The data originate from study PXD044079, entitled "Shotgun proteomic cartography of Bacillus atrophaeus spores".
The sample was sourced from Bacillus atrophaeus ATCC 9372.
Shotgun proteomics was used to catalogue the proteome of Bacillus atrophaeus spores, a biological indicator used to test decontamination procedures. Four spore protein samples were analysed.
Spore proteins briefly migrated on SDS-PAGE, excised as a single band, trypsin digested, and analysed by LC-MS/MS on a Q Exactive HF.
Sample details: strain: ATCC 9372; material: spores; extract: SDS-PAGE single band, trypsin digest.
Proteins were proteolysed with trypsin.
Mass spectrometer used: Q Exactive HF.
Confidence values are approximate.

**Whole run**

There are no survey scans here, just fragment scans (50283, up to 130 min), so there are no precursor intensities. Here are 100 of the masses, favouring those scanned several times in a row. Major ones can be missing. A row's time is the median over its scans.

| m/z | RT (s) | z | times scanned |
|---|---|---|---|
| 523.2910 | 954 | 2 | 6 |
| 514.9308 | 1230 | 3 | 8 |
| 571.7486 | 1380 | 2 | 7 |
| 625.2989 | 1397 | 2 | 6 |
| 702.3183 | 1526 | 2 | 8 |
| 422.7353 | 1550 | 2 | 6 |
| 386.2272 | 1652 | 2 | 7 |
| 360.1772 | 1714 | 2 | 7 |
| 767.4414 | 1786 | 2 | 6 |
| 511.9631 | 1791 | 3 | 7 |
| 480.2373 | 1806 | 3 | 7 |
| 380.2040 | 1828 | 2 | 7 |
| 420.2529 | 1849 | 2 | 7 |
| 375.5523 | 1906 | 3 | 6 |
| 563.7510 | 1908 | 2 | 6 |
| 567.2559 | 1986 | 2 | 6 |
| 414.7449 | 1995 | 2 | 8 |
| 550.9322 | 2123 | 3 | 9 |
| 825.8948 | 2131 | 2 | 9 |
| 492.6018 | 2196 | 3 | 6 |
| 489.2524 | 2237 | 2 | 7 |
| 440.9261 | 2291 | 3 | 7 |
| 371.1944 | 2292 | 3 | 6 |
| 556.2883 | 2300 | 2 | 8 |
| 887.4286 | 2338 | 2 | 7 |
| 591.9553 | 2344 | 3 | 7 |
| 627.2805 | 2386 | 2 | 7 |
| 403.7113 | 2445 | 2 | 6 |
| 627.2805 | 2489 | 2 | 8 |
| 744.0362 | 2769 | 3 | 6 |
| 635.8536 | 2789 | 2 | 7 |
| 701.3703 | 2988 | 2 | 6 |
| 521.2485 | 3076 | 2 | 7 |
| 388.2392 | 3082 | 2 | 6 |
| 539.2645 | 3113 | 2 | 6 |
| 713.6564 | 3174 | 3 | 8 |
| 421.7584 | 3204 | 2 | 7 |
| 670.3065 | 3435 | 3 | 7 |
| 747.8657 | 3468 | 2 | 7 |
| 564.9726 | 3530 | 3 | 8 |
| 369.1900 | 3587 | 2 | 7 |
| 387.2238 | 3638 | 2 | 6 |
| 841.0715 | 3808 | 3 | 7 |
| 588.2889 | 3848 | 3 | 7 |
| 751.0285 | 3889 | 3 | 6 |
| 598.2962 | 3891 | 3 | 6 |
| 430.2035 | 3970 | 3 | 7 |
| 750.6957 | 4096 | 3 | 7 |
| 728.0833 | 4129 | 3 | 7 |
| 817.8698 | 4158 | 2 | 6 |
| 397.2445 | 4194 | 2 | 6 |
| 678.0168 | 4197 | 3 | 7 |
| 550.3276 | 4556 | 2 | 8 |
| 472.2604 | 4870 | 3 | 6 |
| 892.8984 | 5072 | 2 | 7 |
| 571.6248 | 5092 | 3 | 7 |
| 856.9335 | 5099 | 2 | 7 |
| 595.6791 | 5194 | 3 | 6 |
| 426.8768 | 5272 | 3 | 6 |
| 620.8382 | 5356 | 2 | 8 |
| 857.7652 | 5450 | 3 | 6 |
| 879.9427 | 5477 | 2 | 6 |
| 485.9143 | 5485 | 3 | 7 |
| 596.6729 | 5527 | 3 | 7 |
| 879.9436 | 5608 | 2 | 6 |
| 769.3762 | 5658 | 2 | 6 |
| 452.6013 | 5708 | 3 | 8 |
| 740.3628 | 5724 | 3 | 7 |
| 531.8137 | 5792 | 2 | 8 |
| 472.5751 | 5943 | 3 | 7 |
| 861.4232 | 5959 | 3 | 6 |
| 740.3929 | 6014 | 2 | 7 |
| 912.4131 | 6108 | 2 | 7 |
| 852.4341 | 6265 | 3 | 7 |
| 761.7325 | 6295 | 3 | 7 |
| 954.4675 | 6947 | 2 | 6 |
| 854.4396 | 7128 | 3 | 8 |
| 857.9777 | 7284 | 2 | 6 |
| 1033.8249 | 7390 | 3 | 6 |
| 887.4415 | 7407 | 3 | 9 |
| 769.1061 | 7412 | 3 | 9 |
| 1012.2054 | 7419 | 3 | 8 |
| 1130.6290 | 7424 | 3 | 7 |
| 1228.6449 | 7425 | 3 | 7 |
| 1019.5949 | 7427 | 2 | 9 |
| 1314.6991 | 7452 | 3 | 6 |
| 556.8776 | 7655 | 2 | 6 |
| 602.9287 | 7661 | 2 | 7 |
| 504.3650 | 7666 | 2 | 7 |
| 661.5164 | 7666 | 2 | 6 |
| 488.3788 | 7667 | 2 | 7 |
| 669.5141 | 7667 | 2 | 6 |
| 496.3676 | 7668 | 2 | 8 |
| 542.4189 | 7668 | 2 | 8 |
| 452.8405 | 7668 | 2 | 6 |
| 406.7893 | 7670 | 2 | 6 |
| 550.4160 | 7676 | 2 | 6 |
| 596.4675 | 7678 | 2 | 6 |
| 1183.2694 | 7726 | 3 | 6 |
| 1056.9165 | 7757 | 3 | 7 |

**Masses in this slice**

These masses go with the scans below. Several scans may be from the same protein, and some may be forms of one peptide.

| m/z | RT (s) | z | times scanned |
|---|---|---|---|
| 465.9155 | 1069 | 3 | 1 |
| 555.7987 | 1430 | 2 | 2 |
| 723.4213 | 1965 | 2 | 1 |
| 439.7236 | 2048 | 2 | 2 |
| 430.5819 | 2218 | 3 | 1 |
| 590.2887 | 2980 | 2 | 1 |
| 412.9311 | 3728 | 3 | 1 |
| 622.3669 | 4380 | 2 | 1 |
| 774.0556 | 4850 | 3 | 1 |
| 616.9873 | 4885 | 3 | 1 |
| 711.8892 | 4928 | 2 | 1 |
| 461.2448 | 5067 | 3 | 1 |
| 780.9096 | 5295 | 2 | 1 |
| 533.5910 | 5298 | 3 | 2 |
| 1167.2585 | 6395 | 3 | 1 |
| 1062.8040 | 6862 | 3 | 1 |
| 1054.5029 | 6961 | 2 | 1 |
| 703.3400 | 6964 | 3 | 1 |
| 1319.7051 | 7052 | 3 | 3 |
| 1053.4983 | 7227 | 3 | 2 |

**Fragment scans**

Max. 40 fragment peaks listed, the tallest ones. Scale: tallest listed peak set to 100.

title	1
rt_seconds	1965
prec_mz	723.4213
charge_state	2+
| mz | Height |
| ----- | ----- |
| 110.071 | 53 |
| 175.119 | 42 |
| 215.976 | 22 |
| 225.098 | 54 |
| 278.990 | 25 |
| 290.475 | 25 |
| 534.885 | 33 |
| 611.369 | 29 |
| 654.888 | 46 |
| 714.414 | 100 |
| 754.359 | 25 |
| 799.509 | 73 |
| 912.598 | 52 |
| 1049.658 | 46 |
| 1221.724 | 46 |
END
Fragment matches: 110.071 [Imm-H]; 175.119 [y1]; 225.098 [b2]; 611.369 [y11^2]; 654.888 [y12^2]; 714.414 [precursor-18^2]; 799.509 [y7]; 912.598 [y8]; 1049.658 [y9]; 1221.724 [y11]
Ranked matches:
1) HSTAHLLAQAIKR [almost certain]

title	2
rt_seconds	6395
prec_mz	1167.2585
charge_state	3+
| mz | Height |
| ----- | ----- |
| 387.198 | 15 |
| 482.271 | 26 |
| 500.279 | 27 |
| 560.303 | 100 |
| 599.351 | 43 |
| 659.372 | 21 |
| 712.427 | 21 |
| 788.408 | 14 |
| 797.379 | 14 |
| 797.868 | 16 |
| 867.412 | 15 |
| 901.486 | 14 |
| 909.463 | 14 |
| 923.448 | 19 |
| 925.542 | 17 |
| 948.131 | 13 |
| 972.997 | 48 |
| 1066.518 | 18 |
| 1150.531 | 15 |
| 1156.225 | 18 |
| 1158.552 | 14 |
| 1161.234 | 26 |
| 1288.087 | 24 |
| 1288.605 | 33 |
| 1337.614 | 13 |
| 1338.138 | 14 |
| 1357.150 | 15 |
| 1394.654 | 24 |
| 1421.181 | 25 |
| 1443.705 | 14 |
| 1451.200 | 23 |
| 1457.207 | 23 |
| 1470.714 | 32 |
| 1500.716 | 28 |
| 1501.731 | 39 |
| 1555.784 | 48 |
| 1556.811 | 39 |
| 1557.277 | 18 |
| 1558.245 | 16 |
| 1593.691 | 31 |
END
Fragment matches: nothing assigned
Ranked matches: unassigned

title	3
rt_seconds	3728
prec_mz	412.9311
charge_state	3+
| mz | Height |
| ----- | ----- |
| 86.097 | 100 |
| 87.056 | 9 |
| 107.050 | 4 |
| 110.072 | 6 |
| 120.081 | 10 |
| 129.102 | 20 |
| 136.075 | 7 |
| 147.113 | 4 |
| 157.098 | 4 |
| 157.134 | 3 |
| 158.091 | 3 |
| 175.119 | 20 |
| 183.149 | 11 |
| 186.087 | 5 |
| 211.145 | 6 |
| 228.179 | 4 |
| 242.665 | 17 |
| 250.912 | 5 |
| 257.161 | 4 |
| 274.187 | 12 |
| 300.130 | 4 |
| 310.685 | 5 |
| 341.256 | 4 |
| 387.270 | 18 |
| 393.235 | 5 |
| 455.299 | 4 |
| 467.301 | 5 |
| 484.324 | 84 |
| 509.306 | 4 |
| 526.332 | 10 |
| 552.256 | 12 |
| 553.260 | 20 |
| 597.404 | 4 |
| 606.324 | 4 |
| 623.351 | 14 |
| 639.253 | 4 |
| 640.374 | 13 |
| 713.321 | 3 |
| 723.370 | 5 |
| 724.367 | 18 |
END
Fragment matches: 86.097 [Imm-L/I]; 87.056 [Imm-N]; 158.091 [y1-17]; 175.119 [y1]; 183.149 [internal LP-28]; 186.087 [internal NA]; 211.145 [internal LP]; 242.665 [y4^2]; 257.161 [y2-17]; 274.187 [y2]; 300.130 [internal NAN]; 341.256 [b3]; 387.270 [y3]; 455.299 [b4]; 467.301 [y4-17]; 484.324 [y4]; 509.306 [b5-17]; 526.332 [b5]; 597.404 [y5]; 623.351 [b6-17]; 640.374 [b6]
Ranked matches:
1) KIVNANLPIVR [almost certain]

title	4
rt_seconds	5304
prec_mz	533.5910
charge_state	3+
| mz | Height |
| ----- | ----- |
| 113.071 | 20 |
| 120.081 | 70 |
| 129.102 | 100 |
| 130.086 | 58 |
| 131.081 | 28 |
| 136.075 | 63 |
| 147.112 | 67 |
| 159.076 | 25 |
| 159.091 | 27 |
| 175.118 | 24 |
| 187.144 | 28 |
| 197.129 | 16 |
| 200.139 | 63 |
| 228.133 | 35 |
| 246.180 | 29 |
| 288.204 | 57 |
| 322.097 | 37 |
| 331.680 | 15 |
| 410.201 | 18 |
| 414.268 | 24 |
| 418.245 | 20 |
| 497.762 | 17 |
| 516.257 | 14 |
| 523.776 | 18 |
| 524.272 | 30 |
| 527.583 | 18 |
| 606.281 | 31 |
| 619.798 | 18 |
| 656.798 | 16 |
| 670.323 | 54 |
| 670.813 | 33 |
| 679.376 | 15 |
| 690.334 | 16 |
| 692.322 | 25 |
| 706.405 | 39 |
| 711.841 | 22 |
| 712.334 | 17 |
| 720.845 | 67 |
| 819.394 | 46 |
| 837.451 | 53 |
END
Fragment matches: 129.102 [y1-18]; 130.086 [y1-17]; 131.081 [a2]; 147.112 [y1]; 159.076 [b2]; 414.268 [y4]; 527.583 [precursor-18^3]; 619.798 [y12^2]; 670.323 [y13^2]; 711.841 [y14-18^2]; 712.334 [y14-17^2]; 720.845 [y14^2]
Ranked matches:
1) GTTTEDIAASISPGLK and a calcium ion in place of two protons (+37.947 Da), position not fixed by the fragments [about even]

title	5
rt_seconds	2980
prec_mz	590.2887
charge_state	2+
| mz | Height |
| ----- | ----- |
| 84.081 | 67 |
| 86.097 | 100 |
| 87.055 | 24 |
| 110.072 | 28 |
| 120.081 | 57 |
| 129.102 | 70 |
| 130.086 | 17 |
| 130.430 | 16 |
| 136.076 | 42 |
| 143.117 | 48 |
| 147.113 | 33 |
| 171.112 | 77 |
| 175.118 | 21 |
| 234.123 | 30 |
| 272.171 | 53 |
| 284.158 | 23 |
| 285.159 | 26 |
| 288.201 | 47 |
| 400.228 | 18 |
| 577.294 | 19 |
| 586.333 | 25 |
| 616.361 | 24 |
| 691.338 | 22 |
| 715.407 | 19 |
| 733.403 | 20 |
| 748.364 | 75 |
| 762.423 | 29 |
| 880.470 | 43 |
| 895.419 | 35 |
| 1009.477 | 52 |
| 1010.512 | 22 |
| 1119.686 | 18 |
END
Fragment matches: 86.097 [Imm-L/I]; 87.055 [Imm-N]; 120.081 [Imm-F]; 143.117 [a2]; 171.112 [b2]; 175.118 [y1]; 285.159 [b3]; 288.201 [y2]; 577.294 [y5]; 691.338 [y6]; 748.364 [y7]; 895.419 [y8]; 1009.477 [y9]
Ranked matches:
1) VANFGNSSDLR [almost certain]

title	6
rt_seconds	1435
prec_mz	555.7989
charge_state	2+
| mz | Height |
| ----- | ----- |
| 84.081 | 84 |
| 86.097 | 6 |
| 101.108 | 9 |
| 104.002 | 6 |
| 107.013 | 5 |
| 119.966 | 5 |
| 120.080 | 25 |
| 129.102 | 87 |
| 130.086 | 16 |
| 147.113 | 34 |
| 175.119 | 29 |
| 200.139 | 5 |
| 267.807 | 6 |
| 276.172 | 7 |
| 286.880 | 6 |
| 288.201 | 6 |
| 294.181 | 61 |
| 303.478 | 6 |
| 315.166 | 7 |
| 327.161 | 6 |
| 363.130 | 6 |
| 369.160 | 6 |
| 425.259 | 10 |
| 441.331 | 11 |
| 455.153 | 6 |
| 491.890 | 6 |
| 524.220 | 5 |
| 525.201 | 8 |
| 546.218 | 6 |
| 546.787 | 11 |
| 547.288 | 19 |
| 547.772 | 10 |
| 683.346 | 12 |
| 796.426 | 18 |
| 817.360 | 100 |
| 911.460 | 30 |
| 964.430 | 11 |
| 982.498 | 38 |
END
Fragment matches: 84.081 [Imm-K-17]; 86.097 [Imm-L/I]; 101.108 [a1]; 175.119 [y1]; 200.139 [b2]; 288.201 [y2]; 315.166 [b3]; 425.259 [y3]; 546.787 [precursor-18^2]; 547.288 [precursor-17^2]; 683.346 [y5]; 796.426 [y6]; 911.460 [y7]; 982.498 [y8]
Ranked matches:
1) KADLEEHLR [almost certain]

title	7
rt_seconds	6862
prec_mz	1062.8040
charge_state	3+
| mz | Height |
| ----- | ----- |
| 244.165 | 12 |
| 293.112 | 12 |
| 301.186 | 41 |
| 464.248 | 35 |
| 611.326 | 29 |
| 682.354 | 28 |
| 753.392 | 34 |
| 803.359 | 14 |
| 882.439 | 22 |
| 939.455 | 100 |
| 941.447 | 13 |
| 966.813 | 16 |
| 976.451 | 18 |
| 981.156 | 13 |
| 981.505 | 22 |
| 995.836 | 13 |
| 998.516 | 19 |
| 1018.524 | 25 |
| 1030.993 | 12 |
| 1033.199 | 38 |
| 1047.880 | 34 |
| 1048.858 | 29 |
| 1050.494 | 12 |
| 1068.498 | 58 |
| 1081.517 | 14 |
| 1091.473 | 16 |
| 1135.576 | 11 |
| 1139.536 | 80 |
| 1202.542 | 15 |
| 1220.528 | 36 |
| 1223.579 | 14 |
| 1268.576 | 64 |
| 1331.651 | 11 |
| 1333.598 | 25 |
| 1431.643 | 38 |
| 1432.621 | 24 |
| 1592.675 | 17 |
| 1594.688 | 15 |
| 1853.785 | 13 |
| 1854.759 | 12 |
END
Fragment matches: 244.165 [y2]; 293.112 [internal YE]; 301.186 [y3]; 464.248 [y4]; 682.354 [y6]; 753.392 [y7]; 882.439 [y8]; 939.455 [y9]; 976.451 [b9]; 1050.494 [y10-18]; 1068.498 [y10]; 1091.473 [b10]; 1139.536 [y11]; 1220.528 [b11]; 1268.576 [y12]; 1333.598 [b12]; 1431.643 [y13]; 1592.675 [b15]; 1594.688 [y14]; 1853.785 [y17]
Ranked matches:
1) AQSMLKDAMDEIGSDYYEAEGEAAFYGPK [almost certain]

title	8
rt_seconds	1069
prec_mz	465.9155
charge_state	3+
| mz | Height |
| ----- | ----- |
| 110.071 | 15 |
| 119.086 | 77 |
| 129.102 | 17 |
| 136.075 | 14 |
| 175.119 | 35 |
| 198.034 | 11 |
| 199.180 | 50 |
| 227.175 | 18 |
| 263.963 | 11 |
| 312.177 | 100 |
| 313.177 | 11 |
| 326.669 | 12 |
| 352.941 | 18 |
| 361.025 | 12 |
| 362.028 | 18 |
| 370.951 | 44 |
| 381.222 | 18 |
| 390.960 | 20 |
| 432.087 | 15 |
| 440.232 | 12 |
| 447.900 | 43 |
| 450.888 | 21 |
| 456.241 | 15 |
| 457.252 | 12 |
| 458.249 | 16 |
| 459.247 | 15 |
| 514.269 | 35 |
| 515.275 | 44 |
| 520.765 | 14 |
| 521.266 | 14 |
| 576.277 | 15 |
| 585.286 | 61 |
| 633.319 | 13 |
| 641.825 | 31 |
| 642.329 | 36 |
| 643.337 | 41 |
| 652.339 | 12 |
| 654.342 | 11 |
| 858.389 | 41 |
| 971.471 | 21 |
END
Fragment matches: 110.071 [Imm-H]; 175.119 [y1]; 199.180 [a2]; 227.175 [b2]; 312.177 [y2]; 456.241 [y7^2]; 520.765 [y8^2]; 521.266 [y8^2 M+1]; 576.277 [y9-18^2]; 585.286 [y9^2]; 633.319 [y10-17^2]; 641.825 [y10^2]; 642.329 [y10^2 M+1]
Ranked matches:
1) LLEEAKERDHR [almost certain]

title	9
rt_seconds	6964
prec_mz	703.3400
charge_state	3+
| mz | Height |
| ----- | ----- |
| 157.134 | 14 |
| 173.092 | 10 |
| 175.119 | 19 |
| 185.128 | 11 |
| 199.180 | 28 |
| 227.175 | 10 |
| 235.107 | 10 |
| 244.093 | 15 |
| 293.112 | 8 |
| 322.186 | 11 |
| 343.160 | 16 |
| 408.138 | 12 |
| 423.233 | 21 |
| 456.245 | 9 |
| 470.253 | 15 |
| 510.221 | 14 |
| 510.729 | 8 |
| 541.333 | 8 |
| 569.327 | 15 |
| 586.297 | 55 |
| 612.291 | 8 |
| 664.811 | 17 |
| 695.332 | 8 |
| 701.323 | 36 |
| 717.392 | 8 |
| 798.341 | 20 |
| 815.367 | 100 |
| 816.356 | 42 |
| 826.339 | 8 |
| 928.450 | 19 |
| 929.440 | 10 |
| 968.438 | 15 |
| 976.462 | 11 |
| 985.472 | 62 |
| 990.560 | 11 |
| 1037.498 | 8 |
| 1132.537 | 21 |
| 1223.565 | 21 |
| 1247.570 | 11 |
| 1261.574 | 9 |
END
Fragment matches: 175.119 [y1]; 199.180 [a2]; 227.175 [b2]; 244.093 [internal QD]; 293.112 [internal YE]; 322.186 [y2]; 343.160 [internal QDV]; 408.138 [internal YED]; 423.233 [y3]; 456.245 [internal IQDV]; 541.333 [a5]; 569.327 [b5]; 586.297 [y4]; 701.323 [y5]; 798.341 [y6-17]; 815.367 [y6]; 928.450 [y7]; 968.438 [y8-17]; 976.462 [b8]; 985.472 [y8]; 1132.537 [y9]; 1247.570 [y10]
Ranked matches:
1) LIQDVYEDFGLNDYTFR [almost certain]

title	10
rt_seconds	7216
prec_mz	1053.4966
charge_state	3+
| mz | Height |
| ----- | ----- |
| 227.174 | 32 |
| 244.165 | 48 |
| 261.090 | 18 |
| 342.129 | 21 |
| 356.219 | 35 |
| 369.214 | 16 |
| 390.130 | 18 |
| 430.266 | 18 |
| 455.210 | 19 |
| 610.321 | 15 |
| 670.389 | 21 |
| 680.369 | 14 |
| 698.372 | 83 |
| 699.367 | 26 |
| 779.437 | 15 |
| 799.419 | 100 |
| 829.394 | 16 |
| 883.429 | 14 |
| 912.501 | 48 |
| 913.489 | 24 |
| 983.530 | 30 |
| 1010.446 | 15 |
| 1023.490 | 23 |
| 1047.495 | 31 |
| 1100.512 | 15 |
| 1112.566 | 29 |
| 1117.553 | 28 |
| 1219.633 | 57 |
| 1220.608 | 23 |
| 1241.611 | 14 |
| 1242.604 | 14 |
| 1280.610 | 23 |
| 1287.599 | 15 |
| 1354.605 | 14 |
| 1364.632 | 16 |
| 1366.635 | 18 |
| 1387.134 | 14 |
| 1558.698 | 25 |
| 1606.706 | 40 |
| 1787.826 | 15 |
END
Fragment matches: 244.165 [y2]; 261.090 [internal EM]; 390.130 [internal EME]; 455.210 [internal PEDL]; 670.389 [b7]; 680.369 [y6-18]; 698.372 [y6]; 799.419 [b8]; 912.501 [y8]; 913.489 [b9]; 983.530 [y9]; 1047.495 [precursor-18^3]; 1100.512 [b11-17]; 1112.566 [y10]; 1117.553 [b11]; 1241.611 [y11]; 1242.604 [y11 M+1]; 1280.610 [b12]; 1558.698 [b14]
Ranked matches:
1) FGVGPVIENGFYYDVEMEEAITPEDLPK [highly likely]

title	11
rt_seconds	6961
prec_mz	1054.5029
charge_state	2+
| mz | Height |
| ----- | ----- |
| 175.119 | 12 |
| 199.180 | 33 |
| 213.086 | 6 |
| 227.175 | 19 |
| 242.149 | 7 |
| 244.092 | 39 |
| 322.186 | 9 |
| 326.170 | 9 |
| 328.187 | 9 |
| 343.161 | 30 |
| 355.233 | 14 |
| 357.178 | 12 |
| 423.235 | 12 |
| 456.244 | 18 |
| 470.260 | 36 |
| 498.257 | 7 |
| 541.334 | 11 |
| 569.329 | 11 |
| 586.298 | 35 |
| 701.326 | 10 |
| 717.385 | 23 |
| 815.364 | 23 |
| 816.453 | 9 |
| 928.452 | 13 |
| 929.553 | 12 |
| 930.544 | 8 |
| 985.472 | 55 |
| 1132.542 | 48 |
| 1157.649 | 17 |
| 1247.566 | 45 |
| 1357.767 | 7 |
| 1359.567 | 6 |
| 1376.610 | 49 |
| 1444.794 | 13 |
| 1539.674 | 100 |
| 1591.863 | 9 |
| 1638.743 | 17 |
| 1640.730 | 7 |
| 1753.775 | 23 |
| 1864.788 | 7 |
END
The same neutral mass as scan 9, at another charge and at about the same time. The peaks in common include that scan's y3, y4, y5, y6, y7, y8, y9 and y10.
Fragment matches: 175.119 [y1]; 199.180 [a2]; 227.175 [b2]; 242.149 [internal IQ]; 244.092 [internal QD]; 322.186 [y2]; 343.161 [internal QDV]; 355.233 [b3]; 357.178 [internal IQD]; 423.235 [y3]; 456.244 [internal IQDV]; 470.260 [b4]; 541.334 [a5]; 569.329 [b5]; 586.298 [y4]; 701.326 [y5]; 815.364 [y6]; 928.452 [y7]; 985.472 [y8]; 1132.542 [y9]; 1247.566 [y10]; 1376.610 [y11]; 1539.674 [y12]; 1638.743 [y13]; 1753.775 [y14]; 1864.788 [y15-17]
Ranked matches:
1) LIQDVYEDFGLNDYTFR [almost certain]

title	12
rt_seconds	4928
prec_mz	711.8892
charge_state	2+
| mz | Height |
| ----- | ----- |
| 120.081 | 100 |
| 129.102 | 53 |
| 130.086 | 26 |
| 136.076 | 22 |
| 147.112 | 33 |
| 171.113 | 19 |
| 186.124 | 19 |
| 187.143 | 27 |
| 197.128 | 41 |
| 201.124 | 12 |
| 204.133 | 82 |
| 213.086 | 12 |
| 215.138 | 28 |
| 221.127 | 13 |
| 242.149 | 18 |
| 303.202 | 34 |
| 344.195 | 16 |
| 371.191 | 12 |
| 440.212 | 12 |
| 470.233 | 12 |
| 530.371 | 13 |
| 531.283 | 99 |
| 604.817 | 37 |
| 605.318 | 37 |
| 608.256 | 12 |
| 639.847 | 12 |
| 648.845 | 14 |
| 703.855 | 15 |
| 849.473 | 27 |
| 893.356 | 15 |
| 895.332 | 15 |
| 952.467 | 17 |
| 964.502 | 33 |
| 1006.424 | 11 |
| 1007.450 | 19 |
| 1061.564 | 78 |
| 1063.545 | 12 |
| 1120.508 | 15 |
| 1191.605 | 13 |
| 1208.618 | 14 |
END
Fragment matches: 120.081 [Imm-F]; 129.102 [y1-18]; 130.086 [y1-17]; 147.112 [y1]; 171.113 [internal AV]; 187.143 [a2]; 197.128 [b2-18]; 201.124 [y2-17]; 213.086 [internal PD]; 215.138 [b2]; 344.195 [b3-18]; 440.212 [internal PDGAV]; 531.283 [y10^2]; 604.817 [y11^2]; 605.318 [y5-17]; 849.473 [y8]; 964.502 [y9]; 1061.564 [y10]; 1191.605 [y11-17]; 1208.618 [y11]
Ranked matches:
1) ITFPDGAVKEFAK [highly likely]

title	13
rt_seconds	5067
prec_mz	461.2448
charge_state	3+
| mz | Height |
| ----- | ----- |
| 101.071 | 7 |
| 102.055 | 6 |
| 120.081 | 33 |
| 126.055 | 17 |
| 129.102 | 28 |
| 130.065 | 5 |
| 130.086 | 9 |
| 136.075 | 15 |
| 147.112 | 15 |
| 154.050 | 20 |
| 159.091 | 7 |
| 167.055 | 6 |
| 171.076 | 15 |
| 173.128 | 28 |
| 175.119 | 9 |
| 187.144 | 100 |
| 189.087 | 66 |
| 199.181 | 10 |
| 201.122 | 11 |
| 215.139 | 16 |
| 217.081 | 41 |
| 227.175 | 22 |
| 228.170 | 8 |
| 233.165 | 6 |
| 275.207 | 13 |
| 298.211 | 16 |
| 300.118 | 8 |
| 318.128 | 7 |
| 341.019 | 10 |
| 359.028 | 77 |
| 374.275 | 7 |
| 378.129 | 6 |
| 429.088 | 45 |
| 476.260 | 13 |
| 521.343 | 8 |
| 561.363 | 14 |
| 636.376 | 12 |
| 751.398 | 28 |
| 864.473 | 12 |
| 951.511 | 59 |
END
Fragment matches: 102.055 [Imm-E]; 120.081 [Imm-F]; 129.102 [y1-18]; 130.086 [y1-17]; 147.112 [y1]; 189.087 [a2]; 217.081 [b2]; 275.207 [y2]; 300.118 [b3-18]; 318.128 [b3]; 374.275 [y3]; 378.129 [internal DDF]; 476.260 [y8^2]; 521.343 [y4]; 636.376 [y5]; 751.398 [y6]; 864.473 [y7]; 951.511 [y8]
Ranked matches:
1) SETISLDDFVKK [almost certain]

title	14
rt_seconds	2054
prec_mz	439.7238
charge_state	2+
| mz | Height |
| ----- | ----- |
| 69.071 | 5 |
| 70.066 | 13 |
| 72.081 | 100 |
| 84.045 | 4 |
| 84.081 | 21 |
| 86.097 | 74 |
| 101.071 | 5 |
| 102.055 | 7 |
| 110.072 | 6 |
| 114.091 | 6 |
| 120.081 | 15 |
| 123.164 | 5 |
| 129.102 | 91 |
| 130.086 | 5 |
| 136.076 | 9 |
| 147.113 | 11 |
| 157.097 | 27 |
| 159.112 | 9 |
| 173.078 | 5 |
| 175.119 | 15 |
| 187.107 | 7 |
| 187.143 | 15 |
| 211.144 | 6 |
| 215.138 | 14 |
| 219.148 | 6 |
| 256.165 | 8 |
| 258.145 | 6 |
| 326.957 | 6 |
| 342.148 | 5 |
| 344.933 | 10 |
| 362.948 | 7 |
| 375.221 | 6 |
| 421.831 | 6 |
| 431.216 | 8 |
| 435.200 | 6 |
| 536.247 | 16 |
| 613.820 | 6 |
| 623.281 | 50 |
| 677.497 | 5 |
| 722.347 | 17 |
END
Fragment matches: 72.081 [Imm-V]; 84.045 [Imm-E-18]; 102.055 [Imm-E]; 129.102 [a2]; 157.097 [b2]; 159.112 [internal VS-28]; 175.119 [y1]; 187.107 [internal VS]; 256.165 [b3]; 435.200 [y3]; 536.247 [y4]; 623.281 [y5]; 722.347 [y6]
Ranked matches:
1) GVVSTMER [almost certain]

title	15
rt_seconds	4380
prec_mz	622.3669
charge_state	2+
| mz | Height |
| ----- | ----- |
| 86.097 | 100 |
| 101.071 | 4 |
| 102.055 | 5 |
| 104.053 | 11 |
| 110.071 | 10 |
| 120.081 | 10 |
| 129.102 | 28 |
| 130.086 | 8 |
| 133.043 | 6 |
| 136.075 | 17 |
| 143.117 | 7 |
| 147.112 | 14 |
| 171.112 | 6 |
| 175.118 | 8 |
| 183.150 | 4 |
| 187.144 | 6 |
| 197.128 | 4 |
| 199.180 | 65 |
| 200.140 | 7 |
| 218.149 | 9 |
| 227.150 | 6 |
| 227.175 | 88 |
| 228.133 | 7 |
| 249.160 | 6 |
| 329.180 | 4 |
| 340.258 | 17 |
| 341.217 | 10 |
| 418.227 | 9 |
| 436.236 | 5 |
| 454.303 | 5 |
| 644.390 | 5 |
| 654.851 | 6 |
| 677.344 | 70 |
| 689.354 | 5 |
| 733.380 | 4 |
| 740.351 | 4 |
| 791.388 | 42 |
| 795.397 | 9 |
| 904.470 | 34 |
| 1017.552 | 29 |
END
Fragment matches: 86.097 [Imm-L/I]; 129.102 [y1-18]; 130.086 [y1-17]; 147.112 [y1]; 199.180 [a2]; 200.140 [internal LN-28]; 227.175 [b2]; 228.133 [internal LN]; 340.258 [b3]; 341.217 [internal ILN]; 418.227 [y4-18]; 436.236 [y4]; 454.303 [internal LILN]; 677.344 [y7]; 791.388 [y8]; 904.470 [y9]; 1017.552 [y10]
Ranked matches:
1) ILILNPGSTSTK [almost certain]

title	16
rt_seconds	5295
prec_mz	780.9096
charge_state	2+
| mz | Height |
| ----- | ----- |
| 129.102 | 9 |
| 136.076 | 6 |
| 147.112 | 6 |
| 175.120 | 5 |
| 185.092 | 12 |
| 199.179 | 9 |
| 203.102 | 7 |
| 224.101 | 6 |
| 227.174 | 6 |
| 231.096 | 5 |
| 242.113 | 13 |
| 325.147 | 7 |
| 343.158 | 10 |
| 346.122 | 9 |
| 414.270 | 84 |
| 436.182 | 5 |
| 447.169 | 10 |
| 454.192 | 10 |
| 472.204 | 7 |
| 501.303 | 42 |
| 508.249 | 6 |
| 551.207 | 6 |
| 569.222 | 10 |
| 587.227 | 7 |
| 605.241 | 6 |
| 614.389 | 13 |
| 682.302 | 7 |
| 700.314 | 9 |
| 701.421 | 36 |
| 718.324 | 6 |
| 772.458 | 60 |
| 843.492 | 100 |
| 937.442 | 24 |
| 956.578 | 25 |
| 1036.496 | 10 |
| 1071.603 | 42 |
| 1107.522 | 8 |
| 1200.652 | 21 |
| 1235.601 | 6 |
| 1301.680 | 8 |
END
Fragment matches: 129.102 [y1-18]; 147.112 [y1]; 185.092 [internal SP]; 203.102 [internal TT]; 231.096 [internal TE]; 242.113 [b3-18]; 343.158 [b4-18]; 346.122 [internal TED]; 414.270 [y4]; 447.169 [internal TTED]; 472.204 [b5-18]; 501.303 [y5]; 587.227 [b6-18]; 605.241 [b6]; 614.389 [y6]; 700.314 [b7-18]; 701.421 [y7]; 718.324 [b7]; 772.458 [y8]; 843.492 [y9]; 956.578 [y10]; 1071.603 [y11]; 1200.652 [y12]; 1301.680 [y13]
Ranked matches:
1) GTTTEDIAASISPGLK [almost certain]

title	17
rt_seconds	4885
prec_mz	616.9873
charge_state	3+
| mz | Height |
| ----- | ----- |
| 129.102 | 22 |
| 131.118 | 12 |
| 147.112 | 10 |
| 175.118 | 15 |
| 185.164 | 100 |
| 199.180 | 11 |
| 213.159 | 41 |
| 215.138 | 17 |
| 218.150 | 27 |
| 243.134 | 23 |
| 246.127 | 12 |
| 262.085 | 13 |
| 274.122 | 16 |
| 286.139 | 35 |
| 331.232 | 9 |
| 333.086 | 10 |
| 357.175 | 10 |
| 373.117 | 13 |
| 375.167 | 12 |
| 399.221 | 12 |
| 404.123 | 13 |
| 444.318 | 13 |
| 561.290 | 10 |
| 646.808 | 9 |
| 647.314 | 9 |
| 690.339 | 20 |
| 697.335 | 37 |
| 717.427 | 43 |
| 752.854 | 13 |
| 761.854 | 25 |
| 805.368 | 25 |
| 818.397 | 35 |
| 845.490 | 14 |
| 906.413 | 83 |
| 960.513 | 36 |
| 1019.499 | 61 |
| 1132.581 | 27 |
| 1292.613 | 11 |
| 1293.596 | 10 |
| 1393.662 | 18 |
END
Fragment matches: 175.118 [y1]; 185.164 [a2]; 213.159 [b2]; 215.138 [internal LT]; 243.134 [internal IE]; 246.127 [internal C(+57.02)L-28]; 262.085 [internal TC(+57.02)]; 274.122 [internal C(+57.02)L]; 375.167 [internal TC(+57.02)L]; 646.808 [y10^2]; 647.314 [y10^2 M+1]; 690.339 [y5]; 697.335 [y11^2]; 752.854 [y12-18^2]; 761.854 [y12^2]; 805.368 [y6]; 818.397 [y13^2]; 906.413 [y7]; 1019.499 [y8]; 1132.581 [y9]; 1292.613 [y10]; 1393.662 [y11]
Ranked matches:
1) VIIETC(+57.02)LLTDEEKER as its M+1 isotope [highly likely]

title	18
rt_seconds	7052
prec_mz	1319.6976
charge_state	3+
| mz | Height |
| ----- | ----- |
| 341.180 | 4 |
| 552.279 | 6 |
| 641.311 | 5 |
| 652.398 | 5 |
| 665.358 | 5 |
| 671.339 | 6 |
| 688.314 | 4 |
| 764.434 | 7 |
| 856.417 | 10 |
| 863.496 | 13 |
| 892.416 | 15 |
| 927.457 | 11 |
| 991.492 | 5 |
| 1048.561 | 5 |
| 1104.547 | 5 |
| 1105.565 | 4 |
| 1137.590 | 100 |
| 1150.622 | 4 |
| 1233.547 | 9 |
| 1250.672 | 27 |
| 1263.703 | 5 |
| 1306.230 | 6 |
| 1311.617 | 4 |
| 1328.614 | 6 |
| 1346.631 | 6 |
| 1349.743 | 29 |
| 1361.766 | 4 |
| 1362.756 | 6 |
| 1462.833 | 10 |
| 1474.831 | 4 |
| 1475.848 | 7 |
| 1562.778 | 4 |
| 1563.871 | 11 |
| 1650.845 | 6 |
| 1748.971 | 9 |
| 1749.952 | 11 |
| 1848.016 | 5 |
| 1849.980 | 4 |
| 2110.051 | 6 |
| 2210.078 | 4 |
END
Fragment matches: nothing assigned
Ranked matches: unassigned

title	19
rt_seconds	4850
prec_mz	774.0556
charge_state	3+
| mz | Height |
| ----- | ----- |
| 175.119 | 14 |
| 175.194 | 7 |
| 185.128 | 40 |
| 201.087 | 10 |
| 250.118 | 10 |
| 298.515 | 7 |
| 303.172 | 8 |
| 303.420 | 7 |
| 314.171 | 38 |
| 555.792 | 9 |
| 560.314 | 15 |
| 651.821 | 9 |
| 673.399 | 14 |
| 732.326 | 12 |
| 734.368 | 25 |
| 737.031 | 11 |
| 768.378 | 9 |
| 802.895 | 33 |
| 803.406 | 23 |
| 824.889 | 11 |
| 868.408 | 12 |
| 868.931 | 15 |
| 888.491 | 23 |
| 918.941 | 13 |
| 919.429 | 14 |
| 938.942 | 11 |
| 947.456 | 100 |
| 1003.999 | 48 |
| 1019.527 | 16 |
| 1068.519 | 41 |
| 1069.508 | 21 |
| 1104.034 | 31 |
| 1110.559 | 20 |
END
Fragment matches: 175.119 [y1]; 185.128 [b2]; 201.087 [internal AE]; 303.172 [y2]; 314.171 [b3]; 560.314 [y5]; 673.399 [y6]; 734.368 [y13^2]; 768.378 [precursor-17^3]; 802.895 [y14^2]; 868.408 [y15^2]; 888.491 [y9]; 918.941 [y16^2]; 938.942 [y17-17^2]; 947.456 [y17^2]; 1003.999 [y18^2]; 1019.527 [y10]; 1068.519 [y19^2]; 1104.034 [y20^2]
Ranked matches:
1) IAELGTMHRYEMSGALSGLQR [almost certain]

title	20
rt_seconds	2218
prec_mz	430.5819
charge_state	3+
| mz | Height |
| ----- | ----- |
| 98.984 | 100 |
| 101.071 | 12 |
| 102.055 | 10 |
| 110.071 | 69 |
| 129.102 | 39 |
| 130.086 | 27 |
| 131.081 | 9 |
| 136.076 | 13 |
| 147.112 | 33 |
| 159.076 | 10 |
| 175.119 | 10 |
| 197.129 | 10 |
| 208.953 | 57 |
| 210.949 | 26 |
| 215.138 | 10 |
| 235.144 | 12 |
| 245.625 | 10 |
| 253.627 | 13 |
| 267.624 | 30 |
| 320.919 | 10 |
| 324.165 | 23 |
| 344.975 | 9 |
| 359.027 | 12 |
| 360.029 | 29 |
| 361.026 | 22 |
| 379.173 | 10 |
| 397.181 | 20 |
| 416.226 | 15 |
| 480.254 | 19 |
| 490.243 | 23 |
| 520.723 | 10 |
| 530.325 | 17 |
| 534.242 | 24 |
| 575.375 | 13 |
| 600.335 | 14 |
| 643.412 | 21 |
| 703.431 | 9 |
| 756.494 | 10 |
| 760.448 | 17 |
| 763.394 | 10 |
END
Fragment matches: 101.071 [Imm-Q]; 110.071 [Imm-H]; 129.102 [y1-18]; 130.086 [y1-17]; 147.112 [y1]; 267.624 [b5^2]; 324.165 [b6^2]; 379.173 [b4-18]; 397.181 [b4]; 416.226 [b8^2]; 480.254 [b9^2]; 530.325 [y5]; 534.242 [b5]; 643.412 [y6]; 756.494 [y7]
Ranked matches:
1) HSTAHLLAQAIK [almost certain]

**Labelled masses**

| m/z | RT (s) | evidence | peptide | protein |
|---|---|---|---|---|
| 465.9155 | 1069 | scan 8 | LLEEAKERDHR | thrS |
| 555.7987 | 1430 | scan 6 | KADLEEHLR | thrS |
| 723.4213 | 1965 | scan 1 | HSTAHLLAQAIKR | thrS |
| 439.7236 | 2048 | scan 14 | GVVSTMER | thrS |
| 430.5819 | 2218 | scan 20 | HSTAHLLAQAIK | thrS |
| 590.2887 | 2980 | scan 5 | VANFGNSSDLR | Membrane bound serine protease Do, quality control protease (Heat-shock protein) (A0ABM5LVJ3) |
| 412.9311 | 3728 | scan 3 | KIVNANLPIVR | thrS |
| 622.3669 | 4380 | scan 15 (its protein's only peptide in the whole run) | ILILNPGSTSTK | buk (rests on one peptide) |
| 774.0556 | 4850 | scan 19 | IAELGTMHRYEMSGALSGLQR | thrS |
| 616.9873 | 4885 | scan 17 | VIIETC(+57.02)LLTDEEKER as its M+1 isotope | deoC |
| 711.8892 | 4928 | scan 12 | ITFPDGAVKEFAK | thrS |
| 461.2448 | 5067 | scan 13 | SETISLDDFVKK | thrS |
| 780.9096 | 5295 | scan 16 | GTTTEDIAASISPGLK | thrS |
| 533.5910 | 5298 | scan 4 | GTTTEDIAASISPGLK with a calcium ion in place of two protons (+37.947 Da) (unlocalised) (only a guess) | thrS, if the peptide is right |
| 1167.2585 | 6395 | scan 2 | unknown | - |
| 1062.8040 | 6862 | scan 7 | AQSMLKDAMDEIGSDYYEAEGEAAFYGPK | thrS |
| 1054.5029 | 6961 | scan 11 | LIQDVYEDFGLNDYTFR | thrS |
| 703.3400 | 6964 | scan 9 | LIQDVYEDFGLNDYTFR | thrS |
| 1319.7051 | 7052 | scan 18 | unknown | - |
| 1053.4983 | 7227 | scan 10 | FGVGPVIENGFYYDVEMEEAITPEDLPK | thrS |

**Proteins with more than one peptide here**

- Scans 1, 3, 6, 7, 8, 9, 10, 11, 12, 13, 14, 16, 19 and 20: 13 peptides of Threonine--tRNA ligase (thrS, A0ABM5LZS5). These scans cover residues 7-35, 76-88, 95-122, 129-139, 228-247, 359-379, 407-423, 445-473, 521-528 and 625-636 of its 643 residues. Scan 4 may belong here too.